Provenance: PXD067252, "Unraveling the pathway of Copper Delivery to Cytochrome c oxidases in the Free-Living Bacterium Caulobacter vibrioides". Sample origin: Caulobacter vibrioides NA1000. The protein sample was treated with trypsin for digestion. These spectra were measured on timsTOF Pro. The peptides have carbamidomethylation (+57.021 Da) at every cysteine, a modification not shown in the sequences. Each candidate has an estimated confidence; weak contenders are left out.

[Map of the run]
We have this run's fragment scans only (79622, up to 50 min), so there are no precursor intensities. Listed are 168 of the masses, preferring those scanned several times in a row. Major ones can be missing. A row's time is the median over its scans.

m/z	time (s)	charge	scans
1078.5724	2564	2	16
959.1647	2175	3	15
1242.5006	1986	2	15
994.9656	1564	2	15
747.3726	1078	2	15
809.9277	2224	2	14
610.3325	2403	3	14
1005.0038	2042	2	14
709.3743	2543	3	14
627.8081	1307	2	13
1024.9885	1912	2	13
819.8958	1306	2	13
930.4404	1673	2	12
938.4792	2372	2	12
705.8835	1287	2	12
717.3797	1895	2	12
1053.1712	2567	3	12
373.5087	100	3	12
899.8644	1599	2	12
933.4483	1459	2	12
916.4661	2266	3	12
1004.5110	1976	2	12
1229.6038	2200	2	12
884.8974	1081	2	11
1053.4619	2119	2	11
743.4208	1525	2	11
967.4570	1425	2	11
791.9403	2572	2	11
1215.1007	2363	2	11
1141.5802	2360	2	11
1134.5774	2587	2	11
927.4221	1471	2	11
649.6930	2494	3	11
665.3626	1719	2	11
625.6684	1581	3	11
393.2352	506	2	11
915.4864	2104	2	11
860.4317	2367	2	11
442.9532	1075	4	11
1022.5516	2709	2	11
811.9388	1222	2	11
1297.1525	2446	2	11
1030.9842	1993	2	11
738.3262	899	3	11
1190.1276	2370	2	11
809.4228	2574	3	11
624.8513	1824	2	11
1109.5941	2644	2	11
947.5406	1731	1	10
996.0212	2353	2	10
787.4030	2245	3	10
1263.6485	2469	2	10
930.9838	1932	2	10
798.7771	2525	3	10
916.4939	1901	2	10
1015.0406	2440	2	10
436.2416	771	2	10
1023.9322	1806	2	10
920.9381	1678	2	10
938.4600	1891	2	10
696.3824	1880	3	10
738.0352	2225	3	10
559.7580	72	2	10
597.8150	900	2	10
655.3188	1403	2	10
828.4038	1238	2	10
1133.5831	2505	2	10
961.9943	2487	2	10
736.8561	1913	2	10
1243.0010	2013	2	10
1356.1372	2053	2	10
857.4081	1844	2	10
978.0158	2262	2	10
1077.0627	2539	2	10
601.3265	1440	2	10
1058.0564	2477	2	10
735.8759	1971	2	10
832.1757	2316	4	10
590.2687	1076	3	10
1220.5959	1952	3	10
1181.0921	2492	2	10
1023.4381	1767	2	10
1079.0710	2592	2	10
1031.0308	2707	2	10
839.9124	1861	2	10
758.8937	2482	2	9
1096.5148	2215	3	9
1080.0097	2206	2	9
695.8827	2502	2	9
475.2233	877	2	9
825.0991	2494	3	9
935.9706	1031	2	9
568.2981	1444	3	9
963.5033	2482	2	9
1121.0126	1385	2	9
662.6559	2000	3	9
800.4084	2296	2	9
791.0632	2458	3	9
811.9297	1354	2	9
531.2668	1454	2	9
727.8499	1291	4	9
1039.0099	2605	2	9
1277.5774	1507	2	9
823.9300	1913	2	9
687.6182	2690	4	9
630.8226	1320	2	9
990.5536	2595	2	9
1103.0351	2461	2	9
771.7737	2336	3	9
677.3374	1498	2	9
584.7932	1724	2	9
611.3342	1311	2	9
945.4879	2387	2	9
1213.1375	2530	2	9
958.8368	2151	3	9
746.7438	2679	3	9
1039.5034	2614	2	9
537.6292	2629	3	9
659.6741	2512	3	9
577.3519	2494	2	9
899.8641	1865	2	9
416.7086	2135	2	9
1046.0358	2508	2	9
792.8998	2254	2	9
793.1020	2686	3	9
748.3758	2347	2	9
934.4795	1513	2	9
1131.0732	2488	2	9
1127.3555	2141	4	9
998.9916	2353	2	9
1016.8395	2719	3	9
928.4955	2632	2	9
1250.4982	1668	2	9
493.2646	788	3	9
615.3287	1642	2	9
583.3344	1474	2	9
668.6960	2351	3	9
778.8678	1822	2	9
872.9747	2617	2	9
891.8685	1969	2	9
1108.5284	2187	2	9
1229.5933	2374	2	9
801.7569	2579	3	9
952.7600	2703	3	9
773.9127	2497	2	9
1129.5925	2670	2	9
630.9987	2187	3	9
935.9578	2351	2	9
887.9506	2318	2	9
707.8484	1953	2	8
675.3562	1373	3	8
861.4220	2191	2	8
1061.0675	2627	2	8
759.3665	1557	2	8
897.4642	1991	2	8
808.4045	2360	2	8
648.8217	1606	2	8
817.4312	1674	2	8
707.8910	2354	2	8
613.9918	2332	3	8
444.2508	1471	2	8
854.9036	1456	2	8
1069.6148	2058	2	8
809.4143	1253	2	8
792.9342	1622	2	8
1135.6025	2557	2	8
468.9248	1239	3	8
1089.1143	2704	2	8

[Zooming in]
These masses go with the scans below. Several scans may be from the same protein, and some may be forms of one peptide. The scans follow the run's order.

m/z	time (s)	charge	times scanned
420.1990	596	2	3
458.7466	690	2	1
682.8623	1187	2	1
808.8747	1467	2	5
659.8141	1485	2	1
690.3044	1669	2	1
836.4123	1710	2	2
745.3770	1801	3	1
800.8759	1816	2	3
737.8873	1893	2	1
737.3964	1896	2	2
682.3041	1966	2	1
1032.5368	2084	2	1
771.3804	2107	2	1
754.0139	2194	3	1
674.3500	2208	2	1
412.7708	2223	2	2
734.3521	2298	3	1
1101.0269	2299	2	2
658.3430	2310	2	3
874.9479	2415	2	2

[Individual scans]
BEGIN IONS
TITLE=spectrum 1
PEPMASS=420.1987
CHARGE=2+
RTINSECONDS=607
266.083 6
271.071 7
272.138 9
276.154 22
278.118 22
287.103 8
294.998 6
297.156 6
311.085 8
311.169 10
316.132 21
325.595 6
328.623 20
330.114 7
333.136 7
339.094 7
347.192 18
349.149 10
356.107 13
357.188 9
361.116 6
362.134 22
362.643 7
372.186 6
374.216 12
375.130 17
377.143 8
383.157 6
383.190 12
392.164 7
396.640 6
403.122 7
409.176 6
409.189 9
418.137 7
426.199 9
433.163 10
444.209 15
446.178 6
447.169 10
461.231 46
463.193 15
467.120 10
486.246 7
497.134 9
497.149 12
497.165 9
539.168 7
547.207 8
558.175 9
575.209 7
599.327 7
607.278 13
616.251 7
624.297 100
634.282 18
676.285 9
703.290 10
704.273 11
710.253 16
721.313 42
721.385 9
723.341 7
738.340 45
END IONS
Fragment assignments: [(276.154, "y2 +EK"), (347.192, "y3 +A"), (461.231, "y4 +N"), (624.297, "y5 +Y"), (738.340, "y6 +N"), (444.209, "y4-NH3"), (607.278, "y5-NH3"), (721.313, "y6-NH3"), (362.134, "b3-NH3"), (547.207, "b5-NH3"), (349.149, "internal YNA"), (463.193, "internal NYNA")]
Possible sequences:
1) TNYNAEK (confidence 99%)

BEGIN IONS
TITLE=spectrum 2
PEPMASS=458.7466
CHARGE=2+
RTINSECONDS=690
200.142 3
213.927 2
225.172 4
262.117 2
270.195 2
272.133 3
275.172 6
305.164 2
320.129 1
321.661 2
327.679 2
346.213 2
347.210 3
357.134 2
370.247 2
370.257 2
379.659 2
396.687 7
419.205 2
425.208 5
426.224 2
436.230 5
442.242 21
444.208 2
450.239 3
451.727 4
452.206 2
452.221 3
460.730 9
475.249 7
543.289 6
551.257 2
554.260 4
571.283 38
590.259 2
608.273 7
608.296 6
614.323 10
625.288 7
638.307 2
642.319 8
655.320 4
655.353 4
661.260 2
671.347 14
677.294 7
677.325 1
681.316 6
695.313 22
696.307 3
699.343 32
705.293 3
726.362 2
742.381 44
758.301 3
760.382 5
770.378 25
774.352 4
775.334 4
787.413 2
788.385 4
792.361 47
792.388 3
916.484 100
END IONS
Fragment assignments: [(275.172, "y3 +GAK"), (346.213, "y4 +A"), (475.249, "y5 +E"), (760.382, "y8 +LGD"), (270.195, "b2 +RL"), (442.242, "b4 +GD"), (571.283, "b5 +E"), (642.319, "b6 +A"), (321.661, "b6++"), (699.343, "b7 +G"), (770.378, "b8 +A"), (742.381, "y8-H2O"), (425.208, "b4-NH3"), (554.260, "b5-NH3"), (625.288, "b6-NH3"), (543.289, "a5"), (614.323, "a6"), (671.347, "a7"), (450.239, "precursor-NH3++"), (916.484, "precursor")]
Possible sequences:
1) RLGDEAGAK (confidence 99%)

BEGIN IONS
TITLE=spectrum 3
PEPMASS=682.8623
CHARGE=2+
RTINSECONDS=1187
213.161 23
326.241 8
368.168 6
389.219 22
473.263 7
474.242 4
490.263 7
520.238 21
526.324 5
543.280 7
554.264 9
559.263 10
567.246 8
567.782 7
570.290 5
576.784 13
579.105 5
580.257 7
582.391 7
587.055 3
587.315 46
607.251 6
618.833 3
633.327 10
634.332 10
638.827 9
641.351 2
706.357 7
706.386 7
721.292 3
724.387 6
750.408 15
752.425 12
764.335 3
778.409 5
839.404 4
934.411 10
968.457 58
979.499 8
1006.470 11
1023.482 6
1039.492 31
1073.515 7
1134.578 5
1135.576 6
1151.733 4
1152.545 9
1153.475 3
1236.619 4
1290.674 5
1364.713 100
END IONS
Fragment assignments: [(389.219, "y3 +NQK"), (490.263, "y4 +T"), (587.315, "y5 +P"), (724.387, "y6 +H"), (839.404, "y7 +D"), (968.457, "y8 +E"), (1039.492, "y9 +A"), (520.238, "y9++"), (1152.545, "y10 +L"), (576.784, "y10++"), (633.327, "y11++ +L"), (213.161, "b2 +VL"), (326.241, "b3 +L"), (526.324, "b5 +AE"), (641.351, "b6 +D"), (778.409, "b7 +H"), (570.290, "y5-NH3"), (706.357, "y6-H2O"), (567.782, "y10-H2O++"), (1073.515, "b10-NH3"), (1364.713, "precursor")]
Possible sequences:
1) VLLAEDHPTNQK (confidence 99%)

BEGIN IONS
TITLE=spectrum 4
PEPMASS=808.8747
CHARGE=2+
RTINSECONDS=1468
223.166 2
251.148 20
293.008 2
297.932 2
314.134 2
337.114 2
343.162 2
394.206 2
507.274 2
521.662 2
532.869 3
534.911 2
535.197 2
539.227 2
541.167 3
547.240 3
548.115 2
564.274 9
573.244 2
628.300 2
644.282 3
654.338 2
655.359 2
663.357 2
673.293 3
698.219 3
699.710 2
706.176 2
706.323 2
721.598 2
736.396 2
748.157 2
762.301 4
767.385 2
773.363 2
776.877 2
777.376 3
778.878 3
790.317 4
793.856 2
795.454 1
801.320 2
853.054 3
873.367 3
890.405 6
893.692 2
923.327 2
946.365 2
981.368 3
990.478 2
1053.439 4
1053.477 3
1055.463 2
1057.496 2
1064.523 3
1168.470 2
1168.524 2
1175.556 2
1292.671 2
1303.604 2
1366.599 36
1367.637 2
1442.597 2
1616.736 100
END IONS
Fragment assignments: [(890.405, "y8"), (1053.477, "y9 +Y"), (1366.599, "y12 +PTD"), (251.148, "b2 +HL"), (564.274, "b5 +PTD"), (873.367, "y8-NH3"), (776.877, "precursor-CH4SO++"), (1616.736, "precursor"), (314.134, "internal PTD"), (777.376, "precursor-CH4SO++ iso1")]
Possible sequences:
1) HLPTDYPDM(ox)GAVER (confidence 60%)

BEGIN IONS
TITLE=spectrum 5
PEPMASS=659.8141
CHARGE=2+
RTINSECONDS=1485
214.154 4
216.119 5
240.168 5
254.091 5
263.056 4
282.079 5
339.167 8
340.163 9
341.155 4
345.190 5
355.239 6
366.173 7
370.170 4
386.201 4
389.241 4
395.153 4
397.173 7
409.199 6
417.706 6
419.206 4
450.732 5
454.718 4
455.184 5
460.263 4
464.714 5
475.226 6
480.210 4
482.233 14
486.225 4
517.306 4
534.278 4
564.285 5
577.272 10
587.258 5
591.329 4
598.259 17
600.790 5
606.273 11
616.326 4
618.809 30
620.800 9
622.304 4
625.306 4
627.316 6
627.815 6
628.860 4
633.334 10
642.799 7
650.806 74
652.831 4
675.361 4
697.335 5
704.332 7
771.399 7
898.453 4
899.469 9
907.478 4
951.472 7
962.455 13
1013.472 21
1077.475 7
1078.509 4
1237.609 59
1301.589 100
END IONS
Fragment assignments: [(598.259, "y4"), (697.335, "y5 +V"), (417.706, "y6++ +H"), (962.455, "y8 +GA"), (1077.475, "y9 +D"), (622.304, "b6"), (633.334, "y5-CH4SO"), (340.163, "y5-H2O++"), (898.453, "y8-CH4SO"), (339.167, "b3-H2O"), (397.173, "b4-NH3"), (704.332, "b7-NH3"), (214.154, "a2"), (627.815, "precursor-CH4SO++"), (650.806, "precursor-H2O++")]
Possible sequences:
1) QLDGAHVEFM(ox)R (confidence 99%)

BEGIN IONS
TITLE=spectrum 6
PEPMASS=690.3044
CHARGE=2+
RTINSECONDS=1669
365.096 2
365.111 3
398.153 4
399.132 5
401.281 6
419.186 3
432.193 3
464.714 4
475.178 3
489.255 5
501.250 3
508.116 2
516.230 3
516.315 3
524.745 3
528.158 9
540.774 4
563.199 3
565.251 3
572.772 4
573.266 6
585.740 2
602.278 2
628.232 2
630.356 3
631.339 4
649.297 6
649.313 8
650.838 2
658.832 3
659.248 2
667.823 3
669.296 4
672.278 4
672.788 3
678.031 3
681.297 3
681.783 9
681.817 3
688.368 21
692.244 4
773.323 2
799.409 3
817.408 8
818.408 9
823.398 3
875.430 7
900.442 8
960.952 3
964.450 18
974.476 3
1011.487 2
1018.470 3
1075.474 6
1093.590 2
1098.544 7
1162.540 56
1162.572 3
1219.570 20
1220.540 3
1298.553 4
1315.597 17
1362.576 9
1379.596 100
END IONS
Fragment assignments: [(401.281, "y3 +LLR"), (516.315, "y4 +D"), (631.339, "y5 +D"), (688.368, "y6 +G"), (817.408, "y7 +E"), (964.450, "y8 +M(ox)"), (1162.540, "y10 +PT"), (1219.570, "y11 +G"), (563.199, "b5"), (692.244, "b6 +E"), (799.409, "y7-H2O"), (900.442, "y8-CH4SO"), (1098.544, "y10-CH4SO"), (572.772, "y10-H2O++"), (573.266, "y10-NH3++"), (398.153, "b4-H2O"), (681.297, "precursor-H2O++"), (681.783, "precursor-NH3++"), (1379.596, "precursor")]
Possible sequences:
1) CGPTM(ox)EGDDLLR (confidence 99%)

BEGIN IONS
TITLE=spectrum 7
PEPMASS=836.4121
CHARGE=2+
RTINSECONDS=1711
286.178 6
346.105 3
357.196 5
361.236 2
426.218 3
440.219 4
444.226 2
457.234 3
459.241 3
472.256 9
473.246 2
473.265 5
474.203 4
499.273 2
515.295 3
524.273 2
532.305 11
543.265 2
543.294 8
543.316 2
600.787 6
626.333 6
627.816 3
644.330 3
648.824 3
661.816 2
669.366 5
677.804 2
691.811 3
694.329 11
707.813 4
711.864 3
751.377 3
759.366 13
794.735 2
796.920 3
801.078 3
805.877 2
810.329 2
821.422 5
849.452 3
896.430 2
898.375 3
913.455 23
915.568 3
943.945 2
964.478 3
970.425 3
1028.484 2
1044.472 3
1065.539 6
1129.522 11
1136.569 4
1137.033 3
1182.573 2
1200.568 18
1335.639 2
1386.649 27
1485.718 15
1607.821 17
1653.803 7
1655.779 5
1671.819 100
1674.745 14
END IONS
Fragment assignments: [(532.305, "y5"), (669.366, "y6 +H"), (913.455, "y8 +PM(ox)"), (457.234, "y8++"), (1028.484, "y9 +D"), (1129.522, "y10 +T"), (1200.568, "y11 +A"), (600.787, "y11++"), (1386.649, "y12 +W"), (1485.718, "y13 +V"), (286.178, "b3 +SVV"), (472.256, "b4 +W"), (543.294, "b5 +A"), (759.366, "b7 +TD"), (896.430, "y8-NH3"), (1065.539, "y10-CH4SO"), (1136.569, "y11-CH4SO"), (1182.573, "y11-H2O"), (626.333, "b6-H2O"), (515.295, "a5"), (1671.819, "precursor")]
Possible sequences:
1) SVVWATDPM(ox)HGNTLK (confidence 99%)

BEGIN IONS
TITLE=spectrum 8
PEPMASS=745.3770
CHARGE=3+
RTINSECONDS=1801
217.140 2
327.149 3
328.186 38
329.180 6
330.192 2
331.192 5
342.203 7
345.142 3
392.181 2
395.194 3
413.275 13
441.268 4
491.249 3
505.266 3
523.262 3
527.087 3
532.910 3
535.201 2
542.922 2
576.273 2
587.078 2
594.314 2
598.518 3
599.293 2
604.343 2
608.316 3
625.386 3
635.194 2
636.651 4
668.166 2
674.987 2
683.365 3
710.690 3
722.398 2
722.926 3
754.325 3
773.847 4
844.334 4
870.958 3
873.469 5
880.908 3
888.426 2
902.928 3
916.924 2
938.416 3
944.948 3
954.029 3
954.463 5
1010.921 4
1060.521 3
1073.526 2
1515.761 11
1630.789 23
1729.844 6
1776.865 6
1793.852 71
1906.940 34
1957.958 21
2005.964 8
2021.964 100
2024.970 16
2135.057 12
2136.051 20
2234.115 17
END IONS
Fragment assignments: [(395.194, "y3 +M(ox)TK"), (873.469, "y7"), (523.262, "y9++ +GD"), (608.316, "y11++ +GL"), (1515.761, "y14 +TQA"), (1630.789, "y15 +D"), (1793.852, "y16 +Y"), (1906.940, "y17 +I"), (2021.964, "y18 +D"), (2135.057, "y19 +L"), (328.186, "b3 +VLD"), (441.268, "b4 +I"), (604.343, "b5 +Y"), (1729.844, "y16-CH4SO"), (888.426, "y16-H2O++"), (944.948, "y17-H2O++"), (1957.958, "y18-CH4SO"), (413.275, "a4"), (2234.115, "precursor"), (342.203, "internal LDI"), (345.142, "internal DTQ"), (392.181, "internal DIY"), (505.266, "internal LDIY"), (2136.051, "y19 iso1")]
Possible sequences:
1) VLDIYDTQAGLGDKNHVM(ox)TK (confidence 99%)

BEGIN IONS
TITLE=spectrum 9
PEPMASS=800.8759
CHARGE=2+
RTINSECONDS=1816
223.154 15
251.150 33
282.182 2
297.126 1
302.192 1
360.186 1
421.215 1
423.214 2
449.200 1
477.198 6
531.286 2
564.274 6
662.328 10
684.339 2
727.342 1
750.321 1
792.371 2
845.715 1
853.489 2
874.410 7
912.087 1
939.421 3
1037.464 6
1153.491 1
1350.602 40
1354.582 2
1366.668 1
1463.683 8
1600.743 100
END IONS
Fragment assignments: [(531.286, "y5"), (662.328, "y6 +M"), (874.410, "y8 +PD"), (1037.464, "y9 +Y"), (1350.602, "y12 +PTD"), (1463.683, "y13 +L"), (251.150, "b2 +HL"), (564.274, "b5 +PTD"), (727.342, "b6 +Y"), (939.421, "b8 +PD"), (223.154, "a2"), (792.371, "precursor-NH3++"), (1600.743, "precursor"), (477.198, "internal PTDY")]
Possible sequences:
1) HLPTDYPDMGAVER (confidence 90%)

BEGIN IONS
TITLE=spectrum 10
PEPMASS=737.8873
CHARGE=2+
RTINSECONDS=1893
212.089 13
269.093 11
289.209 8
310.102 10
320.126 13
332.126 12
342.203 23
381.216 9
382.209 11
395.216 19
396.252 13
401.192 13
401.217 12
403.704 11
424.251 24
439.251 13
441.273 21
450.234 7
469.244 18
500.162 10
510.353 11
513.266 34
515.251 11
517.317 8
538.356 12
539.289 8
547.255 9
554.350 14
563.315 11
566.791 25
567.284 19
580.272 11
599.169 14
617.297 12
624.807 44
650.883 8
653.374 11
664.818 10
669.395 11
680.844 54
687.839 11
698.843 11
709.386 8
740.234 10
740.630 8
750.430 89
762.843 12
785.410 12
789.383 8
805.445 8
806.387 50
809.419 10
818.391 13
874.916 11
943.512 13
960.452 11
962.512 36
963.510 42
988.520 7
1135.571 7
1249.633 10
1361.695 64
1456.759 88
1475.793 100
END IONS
Fragment assignments: [(806.387, "y7"), (403.704, "y7++"), (567.284, "y10++ +VLN(deam)"), (624.807, "y11++ +D"), (1361.695, "y12 +I"), (342.203, "b3 +LID"), (441.273, "b4 +V"), (554.350, "b5 +L"), (669.395, "b6 +N(deam)"), (789.383, "y7-NH3")]
Possible sequences:
1) LIDVLN(deam)PHNEPGR (confidence 98%)

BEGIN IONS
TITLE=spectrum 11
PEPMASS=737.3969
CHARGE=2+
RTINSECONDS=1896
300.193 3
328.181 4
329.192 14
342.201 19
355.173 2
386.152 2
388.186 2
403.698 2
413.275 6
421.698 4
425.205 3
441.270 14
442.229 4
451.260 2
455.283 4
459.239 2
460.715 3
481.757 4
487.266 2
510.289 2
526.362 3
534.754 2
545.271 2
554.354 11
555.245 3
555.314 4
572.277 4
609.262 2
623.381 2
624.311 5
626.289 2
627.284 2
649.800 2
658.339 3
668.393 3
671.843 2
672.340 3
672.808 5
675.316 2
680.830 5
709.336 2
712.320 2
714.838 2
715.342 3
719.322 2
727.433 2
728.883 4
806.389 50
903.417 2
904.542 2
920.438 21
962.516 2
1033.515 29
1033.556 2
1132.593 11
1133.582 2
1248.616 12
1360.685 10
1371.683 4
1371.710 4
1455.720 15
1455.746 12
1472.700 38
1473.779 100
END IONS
Relative to scan 10, this peptide measures about 0.98 Da lighter. Shared peaks include scan 10's b3, b4, b5, y7 and y7++. Shifted by that mass, divided by the ion's charge: that scan's y11++ to 624.311, y12 to 1360.685.
Fragment assignments: [(329.192, "y3 +PGR"), (572.277, "y5 +NE"), (709.336, "y6 +H"), (355.173, "y6++"), (806.389, "y7 +P"), (403.698, "y7++"), (920.438, "y8 +N"), (460.715, "y8++"), (1033.515, "y9 +L"), (1132.593, "y10 +V"), (624.311, "y11++ +D"), (1360.685, "y12 +I"), (342.201, "b3 +LID"), (441.270, "b4 +V"), (554.354, "b5 +L"), (668.393, "b6 +N"), (555.245, "y5-NH3"), (671.843, "y12-H2O++"), (672.340, "y12-NH3++"), (413.275, "a4"), (526.362, "a5"), (728.883, "precursor-NH3++"), (1473.779, "precursor"), (442.229, "internal DVLN")]
Possible sequences:
1) LIDVLNPHNEPGR (confidence 99%)

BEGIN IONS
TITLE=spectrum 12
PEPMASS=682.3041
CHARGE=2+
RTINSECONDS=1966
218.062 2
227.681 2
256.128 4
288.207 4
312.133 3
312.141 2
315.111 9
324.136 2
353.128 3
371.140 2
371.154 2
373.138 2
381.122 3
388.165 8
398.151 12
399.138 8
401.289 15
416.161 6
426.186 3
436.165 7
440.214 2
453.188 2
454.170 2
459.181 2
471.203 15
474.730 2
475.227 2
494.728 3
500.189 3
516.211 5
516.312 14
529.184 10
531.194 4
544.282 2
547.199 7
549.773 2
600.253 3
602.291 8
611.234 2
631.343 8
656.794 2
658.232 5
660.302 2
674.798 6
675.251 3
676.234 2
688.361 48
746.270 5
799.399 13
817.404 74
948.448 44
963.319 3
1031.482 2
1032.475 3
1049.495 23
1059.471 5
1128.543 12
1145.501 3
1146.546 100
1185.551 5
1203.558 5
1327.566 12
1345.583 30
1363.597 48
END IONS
Compared with scan 6, this peptide measures about 16.00 Da lighter. Recurring here: that scan's y3, y4, y5, y6 and y7. Shifted by that mass: that scan's b5 to 547.199, b6 to 676.234, y8 to 948.448, y10 to 1146.546, y11 to 1203.558.
Fragment assignments: [(288.207, "y2 +LR"), (401.289, "y3 +L"), (516.312, "y4 +D"), (631.343, "y5 +D"), (688.361, "y6 +G"), (817.404, "y7 +E"), (948.448, "y8 +M"), (474.730, "y8++"), (1049.495, "y9 +T"), (1146.546, "y10 +P"), (1203.558, "y11 +G"), (602.291, "y11++"), (218.062, "b2 +CG"), (315.111, "b3 +P"), (416.161, "b4 +T"), (547.199, "b5 +M"), (676.234, "b6 +E"), (963.319, "b9 +GDD"), (799.399, "y7-H2O"), (1031.482, "y9-H2O"), (1032.475, "y9-NH3"), (1128.543, "y10-H2O"), (1185.551, "y11-H2O"), (398.151, "b4-H2O"), (529.184, "b5-H2O"), (658.232, "b6-H2O"), (388.165, "a4"), (1363.597, "precursor"), (256.128, "internal GPT"), (516.211, "internal PTMEG")]
Possible sequences:
1) CGPTMEGDDLLR (confidence 99%)

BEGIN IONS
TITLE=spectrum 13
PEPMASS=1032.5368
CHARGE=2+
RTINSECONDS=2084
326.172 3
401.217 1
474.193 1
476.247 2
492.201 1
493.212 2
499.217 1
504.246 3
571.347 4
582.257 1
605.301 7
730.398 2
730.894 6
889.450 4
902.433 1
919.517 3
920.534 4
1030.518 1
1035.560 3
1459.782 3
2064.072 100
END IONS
Fragment assignments: [(571.347, "y5"), (919.517, "y8 +GYK"), (1459.782, "y13"), (730.398, "y13++"), (504.246, "b5"), (605.301, "b6 +T"), (1030.518, "b10"), (2064.072, "precursor")]
Possible sequences:
1) GDAFITPQTVN(deam)GYKPEVVK (confidence 85%)

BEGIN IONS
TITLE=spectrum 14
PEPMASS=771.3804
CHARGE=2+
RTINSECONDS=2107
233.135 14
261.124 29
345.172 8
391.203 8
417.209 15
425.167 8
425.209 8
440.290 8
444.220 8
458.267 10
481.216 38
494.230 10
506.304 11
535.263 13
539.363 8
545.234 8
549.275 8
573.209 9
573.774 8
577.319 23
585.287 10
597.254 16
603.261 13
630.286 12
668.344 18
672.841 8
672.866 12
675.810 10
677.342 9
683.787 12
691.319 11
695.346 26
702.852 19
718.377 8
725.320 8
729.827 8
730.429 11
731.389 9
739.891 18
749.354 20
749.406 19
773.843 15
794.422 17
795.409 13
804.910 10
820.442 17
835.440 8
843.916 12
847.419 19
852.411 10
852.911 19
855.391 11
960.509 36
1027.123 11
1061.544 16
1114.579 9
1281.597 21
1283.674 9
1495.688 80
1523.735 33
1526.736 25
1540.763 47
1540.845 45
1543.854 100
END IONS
Fragment assignments: [(691.319, "y6"), (847.419, "y8 +VG"), (960.509, "y9 +L"), (1061.544, "y10 +T"), (261.124, "b2 +M(ox)I"), (481.216, "b4 +GY"), (695.346, "b6 +TL"), (794.422, "b7 +V"), (677.342, "b6-H2O"), (233.135, "a2")]
Possible sequences:
1) M(ox)IGYTLVGSNDLDK (confidence 90%)

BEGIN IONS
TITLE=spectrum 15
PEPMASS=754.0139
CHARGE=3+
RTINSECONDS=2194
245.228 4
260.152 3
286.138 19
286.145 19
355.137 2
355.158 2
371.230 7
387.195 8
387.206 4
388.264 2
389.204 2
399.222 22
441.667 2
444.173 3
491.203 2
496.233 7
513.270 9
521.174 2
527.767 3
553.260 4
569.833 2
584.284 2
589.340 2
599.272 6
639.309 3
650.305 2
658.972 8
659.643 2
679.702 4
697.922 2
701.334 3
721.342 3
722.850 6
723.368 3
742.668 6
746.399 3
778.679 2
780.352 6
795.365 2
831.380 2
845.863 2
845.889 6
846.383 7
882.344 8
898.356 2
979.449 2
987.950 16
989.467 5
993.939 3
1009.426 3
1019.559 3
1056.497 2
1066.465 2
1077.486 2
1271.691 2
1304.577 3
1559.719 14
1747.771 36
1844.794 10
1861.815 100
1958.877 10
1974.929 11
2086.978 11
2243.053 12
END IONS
Fragment assignments: [(387.195, "y3 +PDR"), (599.272, "y5 +PD"), (527.767, "y9++"), (722.850, "y12++ +FNE"), (1559.719, "y13 +D"), (780.352, "y13++"), (845.889, "y14++ +M"), (1747.771, "y15 +G"), (1861.815, "y16 +N"), (1974.929, "y17 +I"), (987.950, "y17++"), (658.972, "y17+++"), (286.138, "b3 +GDI"), (399.222, "b4 +I"), (513.270, "b5 +N"), (701.334, "b7 +GM"), (1077.486, "b10 +DFN"), (831.380, "b15++"), (1844.794, "y16-NH3"), (979.449, "y17-NH3++"), (496.233, "b5-NH3"), (553.260, "b6-NH3"), (371.230, "a4"), (444.173, "internal NEAE"), (846.383, "y14++ iso1")]
Possible sequences:
1) GDIINGMDFNEAERVPDPDR (confidence 99%)

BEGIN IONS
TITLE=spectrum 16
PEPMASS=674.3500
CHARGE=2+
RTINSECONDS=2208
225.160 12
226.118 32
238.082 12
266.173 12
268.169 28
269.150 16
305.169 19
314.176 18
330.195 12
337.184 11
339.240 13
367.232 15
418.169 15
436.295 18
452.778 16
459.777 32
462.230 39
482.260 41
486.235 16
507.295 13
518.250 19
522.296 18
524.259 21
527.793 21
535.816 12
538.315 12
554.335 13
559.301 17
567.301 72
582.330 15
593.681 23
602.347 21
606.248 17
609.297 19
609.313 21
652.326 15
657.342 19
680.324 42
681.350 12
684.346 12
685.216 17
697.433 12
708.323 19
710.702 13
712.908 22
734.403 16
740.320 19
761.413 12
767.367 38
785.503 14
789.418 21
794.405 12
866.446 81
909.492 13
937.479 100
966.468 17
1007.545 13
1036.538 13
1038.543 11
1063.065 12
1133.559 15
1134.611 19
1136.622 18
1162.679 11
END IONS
Fragment assignments: [(462.230, "y4"), (609.297, "y5 +F"), (767.367, "y7 +SA"), (937.479, "y9 +AV"), (1036.538, "y10 +V"), (567.301, "y11++ +P"), (482.260, "b5"), (367.232, "internal VPVA")]
Possible sequences:
1) DVPVAVSAFSAER (confidence 99%)

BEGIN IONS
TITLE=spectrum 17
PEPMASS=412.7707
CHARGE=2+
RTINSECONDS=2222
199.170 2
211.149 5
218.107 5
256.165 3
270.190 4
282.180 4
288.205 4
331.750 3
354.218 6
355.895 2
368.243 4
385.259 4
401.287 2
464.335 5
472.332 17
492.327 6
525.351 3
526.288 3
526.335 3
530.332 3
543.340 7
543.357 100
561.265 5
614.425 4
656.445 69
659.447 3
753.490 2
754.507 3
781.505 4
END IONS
Fragment assignments: [(288.205, "y2 +LR"), (401.287, "y3 +L"), (472.332, "y4 +A"), (543.357, "y5 +A"), (656.445, "y6 +L"), (753.490, "y7 +P"), (282.180, "b3 +APL"), (270.190, "y2-H2O"), (526.335, "y5-NH3"), (256.165, "internal LAA")]
Possible sequences:
1) APLAALLR (confidence 99%)

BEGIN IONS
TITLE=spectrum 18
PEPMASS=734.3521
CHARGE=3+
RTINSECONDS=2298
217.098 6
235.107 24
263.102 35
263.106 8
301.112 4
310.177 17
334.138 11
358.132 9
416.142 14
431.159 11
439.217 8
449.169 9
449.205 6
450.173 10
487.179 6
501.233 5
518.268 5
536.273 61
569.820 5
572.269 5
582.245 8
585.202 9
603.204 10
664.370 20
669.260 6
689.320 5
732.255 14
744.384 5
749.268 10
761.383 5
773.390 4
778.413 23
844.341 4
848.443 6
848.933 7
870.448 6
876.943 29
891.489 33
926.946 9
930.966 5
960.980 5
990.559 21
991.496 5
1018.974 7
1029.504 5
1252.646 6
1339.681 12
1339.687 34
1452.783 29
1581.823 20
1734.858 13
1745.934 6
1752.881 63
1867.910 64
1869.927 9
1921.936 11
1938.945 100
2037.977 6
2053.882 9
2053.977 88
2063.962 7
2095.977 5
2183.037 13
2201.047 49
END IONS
Fragment assignments: [(310.177, "y2 +YK"), (439.217, "y3 +E"), (536.273, "y4 +P"), (664.370, "y5 +K"), (778.413, "y6 +N"), (891.489, "y7 +L"), (990.559, "y8 +V"), (1252.646, "y10 +DF"), (1339.687, "y11 +S"), (1452.783, "y12 +I"), (1581.823, "y13 +E"), (848.443, "y14++ +N"), (1752.881, "y15 +G"), (876.943, "y15++"), (1867.910, "y16 +D"), (1938.945, "y17 +A"), (2053.977, "y18 +D"), (263.102, "b2 +FD"), (334.138, "b3 +A"), (449.169, "b4 +D"), (749.268, "b7 +GNE"), (518.268, "y4-H2O"), (761.383, "y6-NH3"), (1734.858, "y15-H2O"), (1921.936, "y17-NH3"), (960.980, "y17-H2O++"), (431.159, "b4-H2O"), (603.204, "b6-NH3"), (732.255, "b7-NH3"), (844.341, "b8-H2O"), (1018.974, "b18-H2O++"), (235.107, "a2"), (2201.047, "precursor"), (301.112, "internal GNE"), (416.142, "internal DGNE"), (449.205, "internal SDFV")]
Possible sequences:
1) FDADGNEISDFVLNKPEYK (confidence 99%)

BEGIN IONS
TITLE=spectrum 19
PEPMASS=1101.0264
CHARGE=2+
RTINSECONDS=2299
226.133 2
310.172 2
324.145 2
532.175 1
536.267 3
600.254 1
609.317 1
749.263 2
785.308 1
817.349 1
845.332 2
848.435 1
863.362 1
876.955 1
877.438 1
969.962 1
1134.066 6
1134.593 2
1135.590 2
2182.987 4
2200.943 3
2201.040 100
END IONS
Same neutral mass as scan 18, at another charge and at about the same time. The peaks in common include that scan's b7, y2, y4 and y14++.
Fragment assignments: [(310.172, "y2 +YK"), (536.267, "y4 +PE"), (848.435, "y14++"), (969.962, "y17++ +ADG"), (749.263, "b7"), (845.332, "b8-NH3")]
Possible sequences:
1) FDADGNEISDFVLNKPEYK (confidence 90%)

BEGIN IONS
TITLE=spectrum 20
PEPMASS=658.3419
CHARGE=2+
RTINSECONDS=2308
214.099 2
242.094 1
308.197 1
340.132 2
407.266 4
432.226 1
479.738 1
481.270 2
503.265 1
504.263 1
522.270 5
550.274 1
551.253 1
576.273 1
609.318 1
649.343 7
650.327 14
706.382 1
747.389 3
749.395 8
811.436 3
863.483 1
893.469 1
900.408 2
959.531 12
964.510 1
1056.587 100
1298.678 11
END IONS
Fragment assignments: [(432.226, "y4"), (503.265, "y5 +A"), (650.327, "y6 +F"), (749.395, "y7 +V"), (959.531, "y9 +PL"), (1056.587, "y10 +P"), (242.094, "b2-H2O"), (340.132, "b3-NH3"), (550.274, "b5-NH3"), (649.343, "precursor-H2O++"), (308.197, "internal PPL"), (407.266, "internal PPLV")]
Possible sequences:
1) QMPPLVFAGEAR (confidence 99%)

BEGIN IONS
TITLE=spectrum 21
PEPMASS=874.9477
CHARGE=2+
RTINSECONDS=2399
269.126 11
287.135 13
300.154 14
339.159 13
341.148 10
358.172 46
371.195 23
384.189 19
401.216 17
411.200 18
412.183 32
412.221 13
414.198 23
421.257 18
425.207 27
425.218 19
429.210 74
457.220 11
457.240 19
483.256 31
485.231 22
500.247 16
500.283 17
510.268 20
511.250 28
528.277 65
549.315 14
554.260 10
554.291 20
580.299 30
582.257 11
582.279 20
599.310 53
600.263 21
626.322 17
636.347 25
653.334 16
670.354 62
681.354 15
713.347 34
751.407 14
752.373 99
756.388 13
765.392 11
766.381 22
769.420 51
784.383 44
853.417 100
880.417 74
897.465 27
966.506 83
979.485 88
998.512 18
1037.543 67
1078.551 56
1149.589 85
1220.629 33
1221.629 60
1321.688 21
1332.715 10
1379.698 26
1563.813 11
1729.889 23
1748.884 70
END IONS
Fragment assignments: [(425.218, "y3 +SYR"), (752.373, "y6 +PMV"), (853.417, "y7 +T"), (966.506, "y8 +I"), (1037.543, "y9 +A"), (1379.698, "y13"), (1563.813, "y15 +LA"), (510.268, "y9-H2O++"), (653.334, "y12-NH3++"), (765.392, "b9-H2O"), (300.154, "internal DLA")]
Possible sequences:
1) GQLAGGDLAITPMVSYR (confidence 90%)
Likely interfering peptide: ATNAAVAAVVDESQVFR (2+), giving b3 287.135, b4 358.172, y3 421.257, b5 429.210, b6 528.277, y4 549.315, b7 599.310, y5 636.347, b8 670.354, b9 769.420, y7 880.417, y8 979.485, y9 1078.551, y10 1149.589, y11 1220.629

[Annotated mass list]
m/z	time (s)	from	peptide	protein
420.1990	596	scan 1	TNYNAEK	TonB-dependent receptor (A0A0H3C5N1)
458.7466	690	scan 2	RLGDEAGAK	TonB-dependent receptor (A0A0H3C5N1)
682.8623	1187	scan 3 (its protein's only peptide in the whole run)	VLLAEDHPTNQK	Sensory/regulatory protein RpfC (A0A0H3CBU6) (rests on one peptide)
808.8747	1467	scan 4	HLPTDYPDM(ox)GAVER (uncertain)	Phospho-2-dehydro-3-deoxyheptonate aldolase (A0A0H3CBY3), if the peptide is right
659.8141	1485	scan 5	QLDGAHVEFM(ox)R	Phospho-2-dehydro-3-deoxyheptonate aldolase (A0A0H3CBY3)
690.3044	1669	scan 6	CGPTM(ox)EGDDLLR	Phospho-2-dehydro-3-deoxyheptonate aldolase (A0A0H3CBY3)
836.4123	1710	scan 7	SVVWATDPM(ox)HGNTLK	Phospho-2-dehydro-3-deoxyheptonate aldolase (A0A0H3CBY3)
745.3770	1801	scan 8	VLDIYDTQAGLGDKNHVM(ox)TK	TonB-dependent receptor (A0A0H3C5N1)
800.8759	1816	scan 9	HLPTDYPDMGAVER	Phospho-2-dehydro-3-deoxyheptonate aldolase (A0A0H3CBY3)
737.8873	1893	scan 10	LIDVLN(deam)PHNEPGR	Phospho-2-dehydro-3-deoxyheptonate aldolase (A0A0H3CBY3)
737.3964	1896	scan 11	LIDVLNPHNEPGR	Phospho-2-dehydro-3-deoxyheptonate aldolase (A0A0H3CBY3)
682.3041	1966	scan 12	CGPTMEGDDLLR	Phospho-2-dehydro-3-deoxyheptonate aldolase (A0A0H3CBY3)
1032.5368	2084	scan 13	GDAFITPQTVN(deam)GYKPEVVK	TonB-dependent receptor (A0A0H3C5N1)
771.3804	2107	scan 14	M(ox)IGYTLVGSNDLDK	Glyoxalase family protein (A0A0H3C765)
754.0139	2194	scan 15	GDIINGMDFNEAERVPDPDR	Phospho-2-dehydro-3-deoxyheptonate aldolase (A0A0H3CBY3)
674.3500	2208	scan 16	DVPVAVSAFSAER	TonB-dependent receptor (A0A0H3C5N1)
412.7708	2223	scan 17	APLAALLR	LysR-family transcriptional regulator (A0A0H3CBI5)
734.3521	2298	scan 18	FDADGNEISDFVLNKPEYK	leuD
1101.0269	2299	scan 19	FDADGNEISDFVLNKPEYK	leuD
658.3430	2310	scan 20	QMPPLVFAGEAR	Phospho-2-dehydro-3-deoxyheptonate aldolase (A0A0H3CBY3)
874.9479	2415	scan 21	GQLAGGDLAITPMVSYR	a variant or close relative of TonB-dependent receptor (A0A0H3C5N1)

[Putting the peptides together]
- Scans 1, 2, 8, 13, 16 and 21: 6 peptides of TonB-dependent receptor (CCNA_00338, A0A0H3C5N1) or of its close relatives.
- Scans 5, 6, 7, 9, 10, 11, 12, 15 and 20: 7 peptides of Phospho-2-dehydro-3-deoxyheptonate aldolase (CCNA_02385, A0A0H3CBY3). These scans cover residues 17-30, 37-48, 135-154, 273-283, 293-317 and 346-360 of its 459 residues. Scan 4 may belong here too.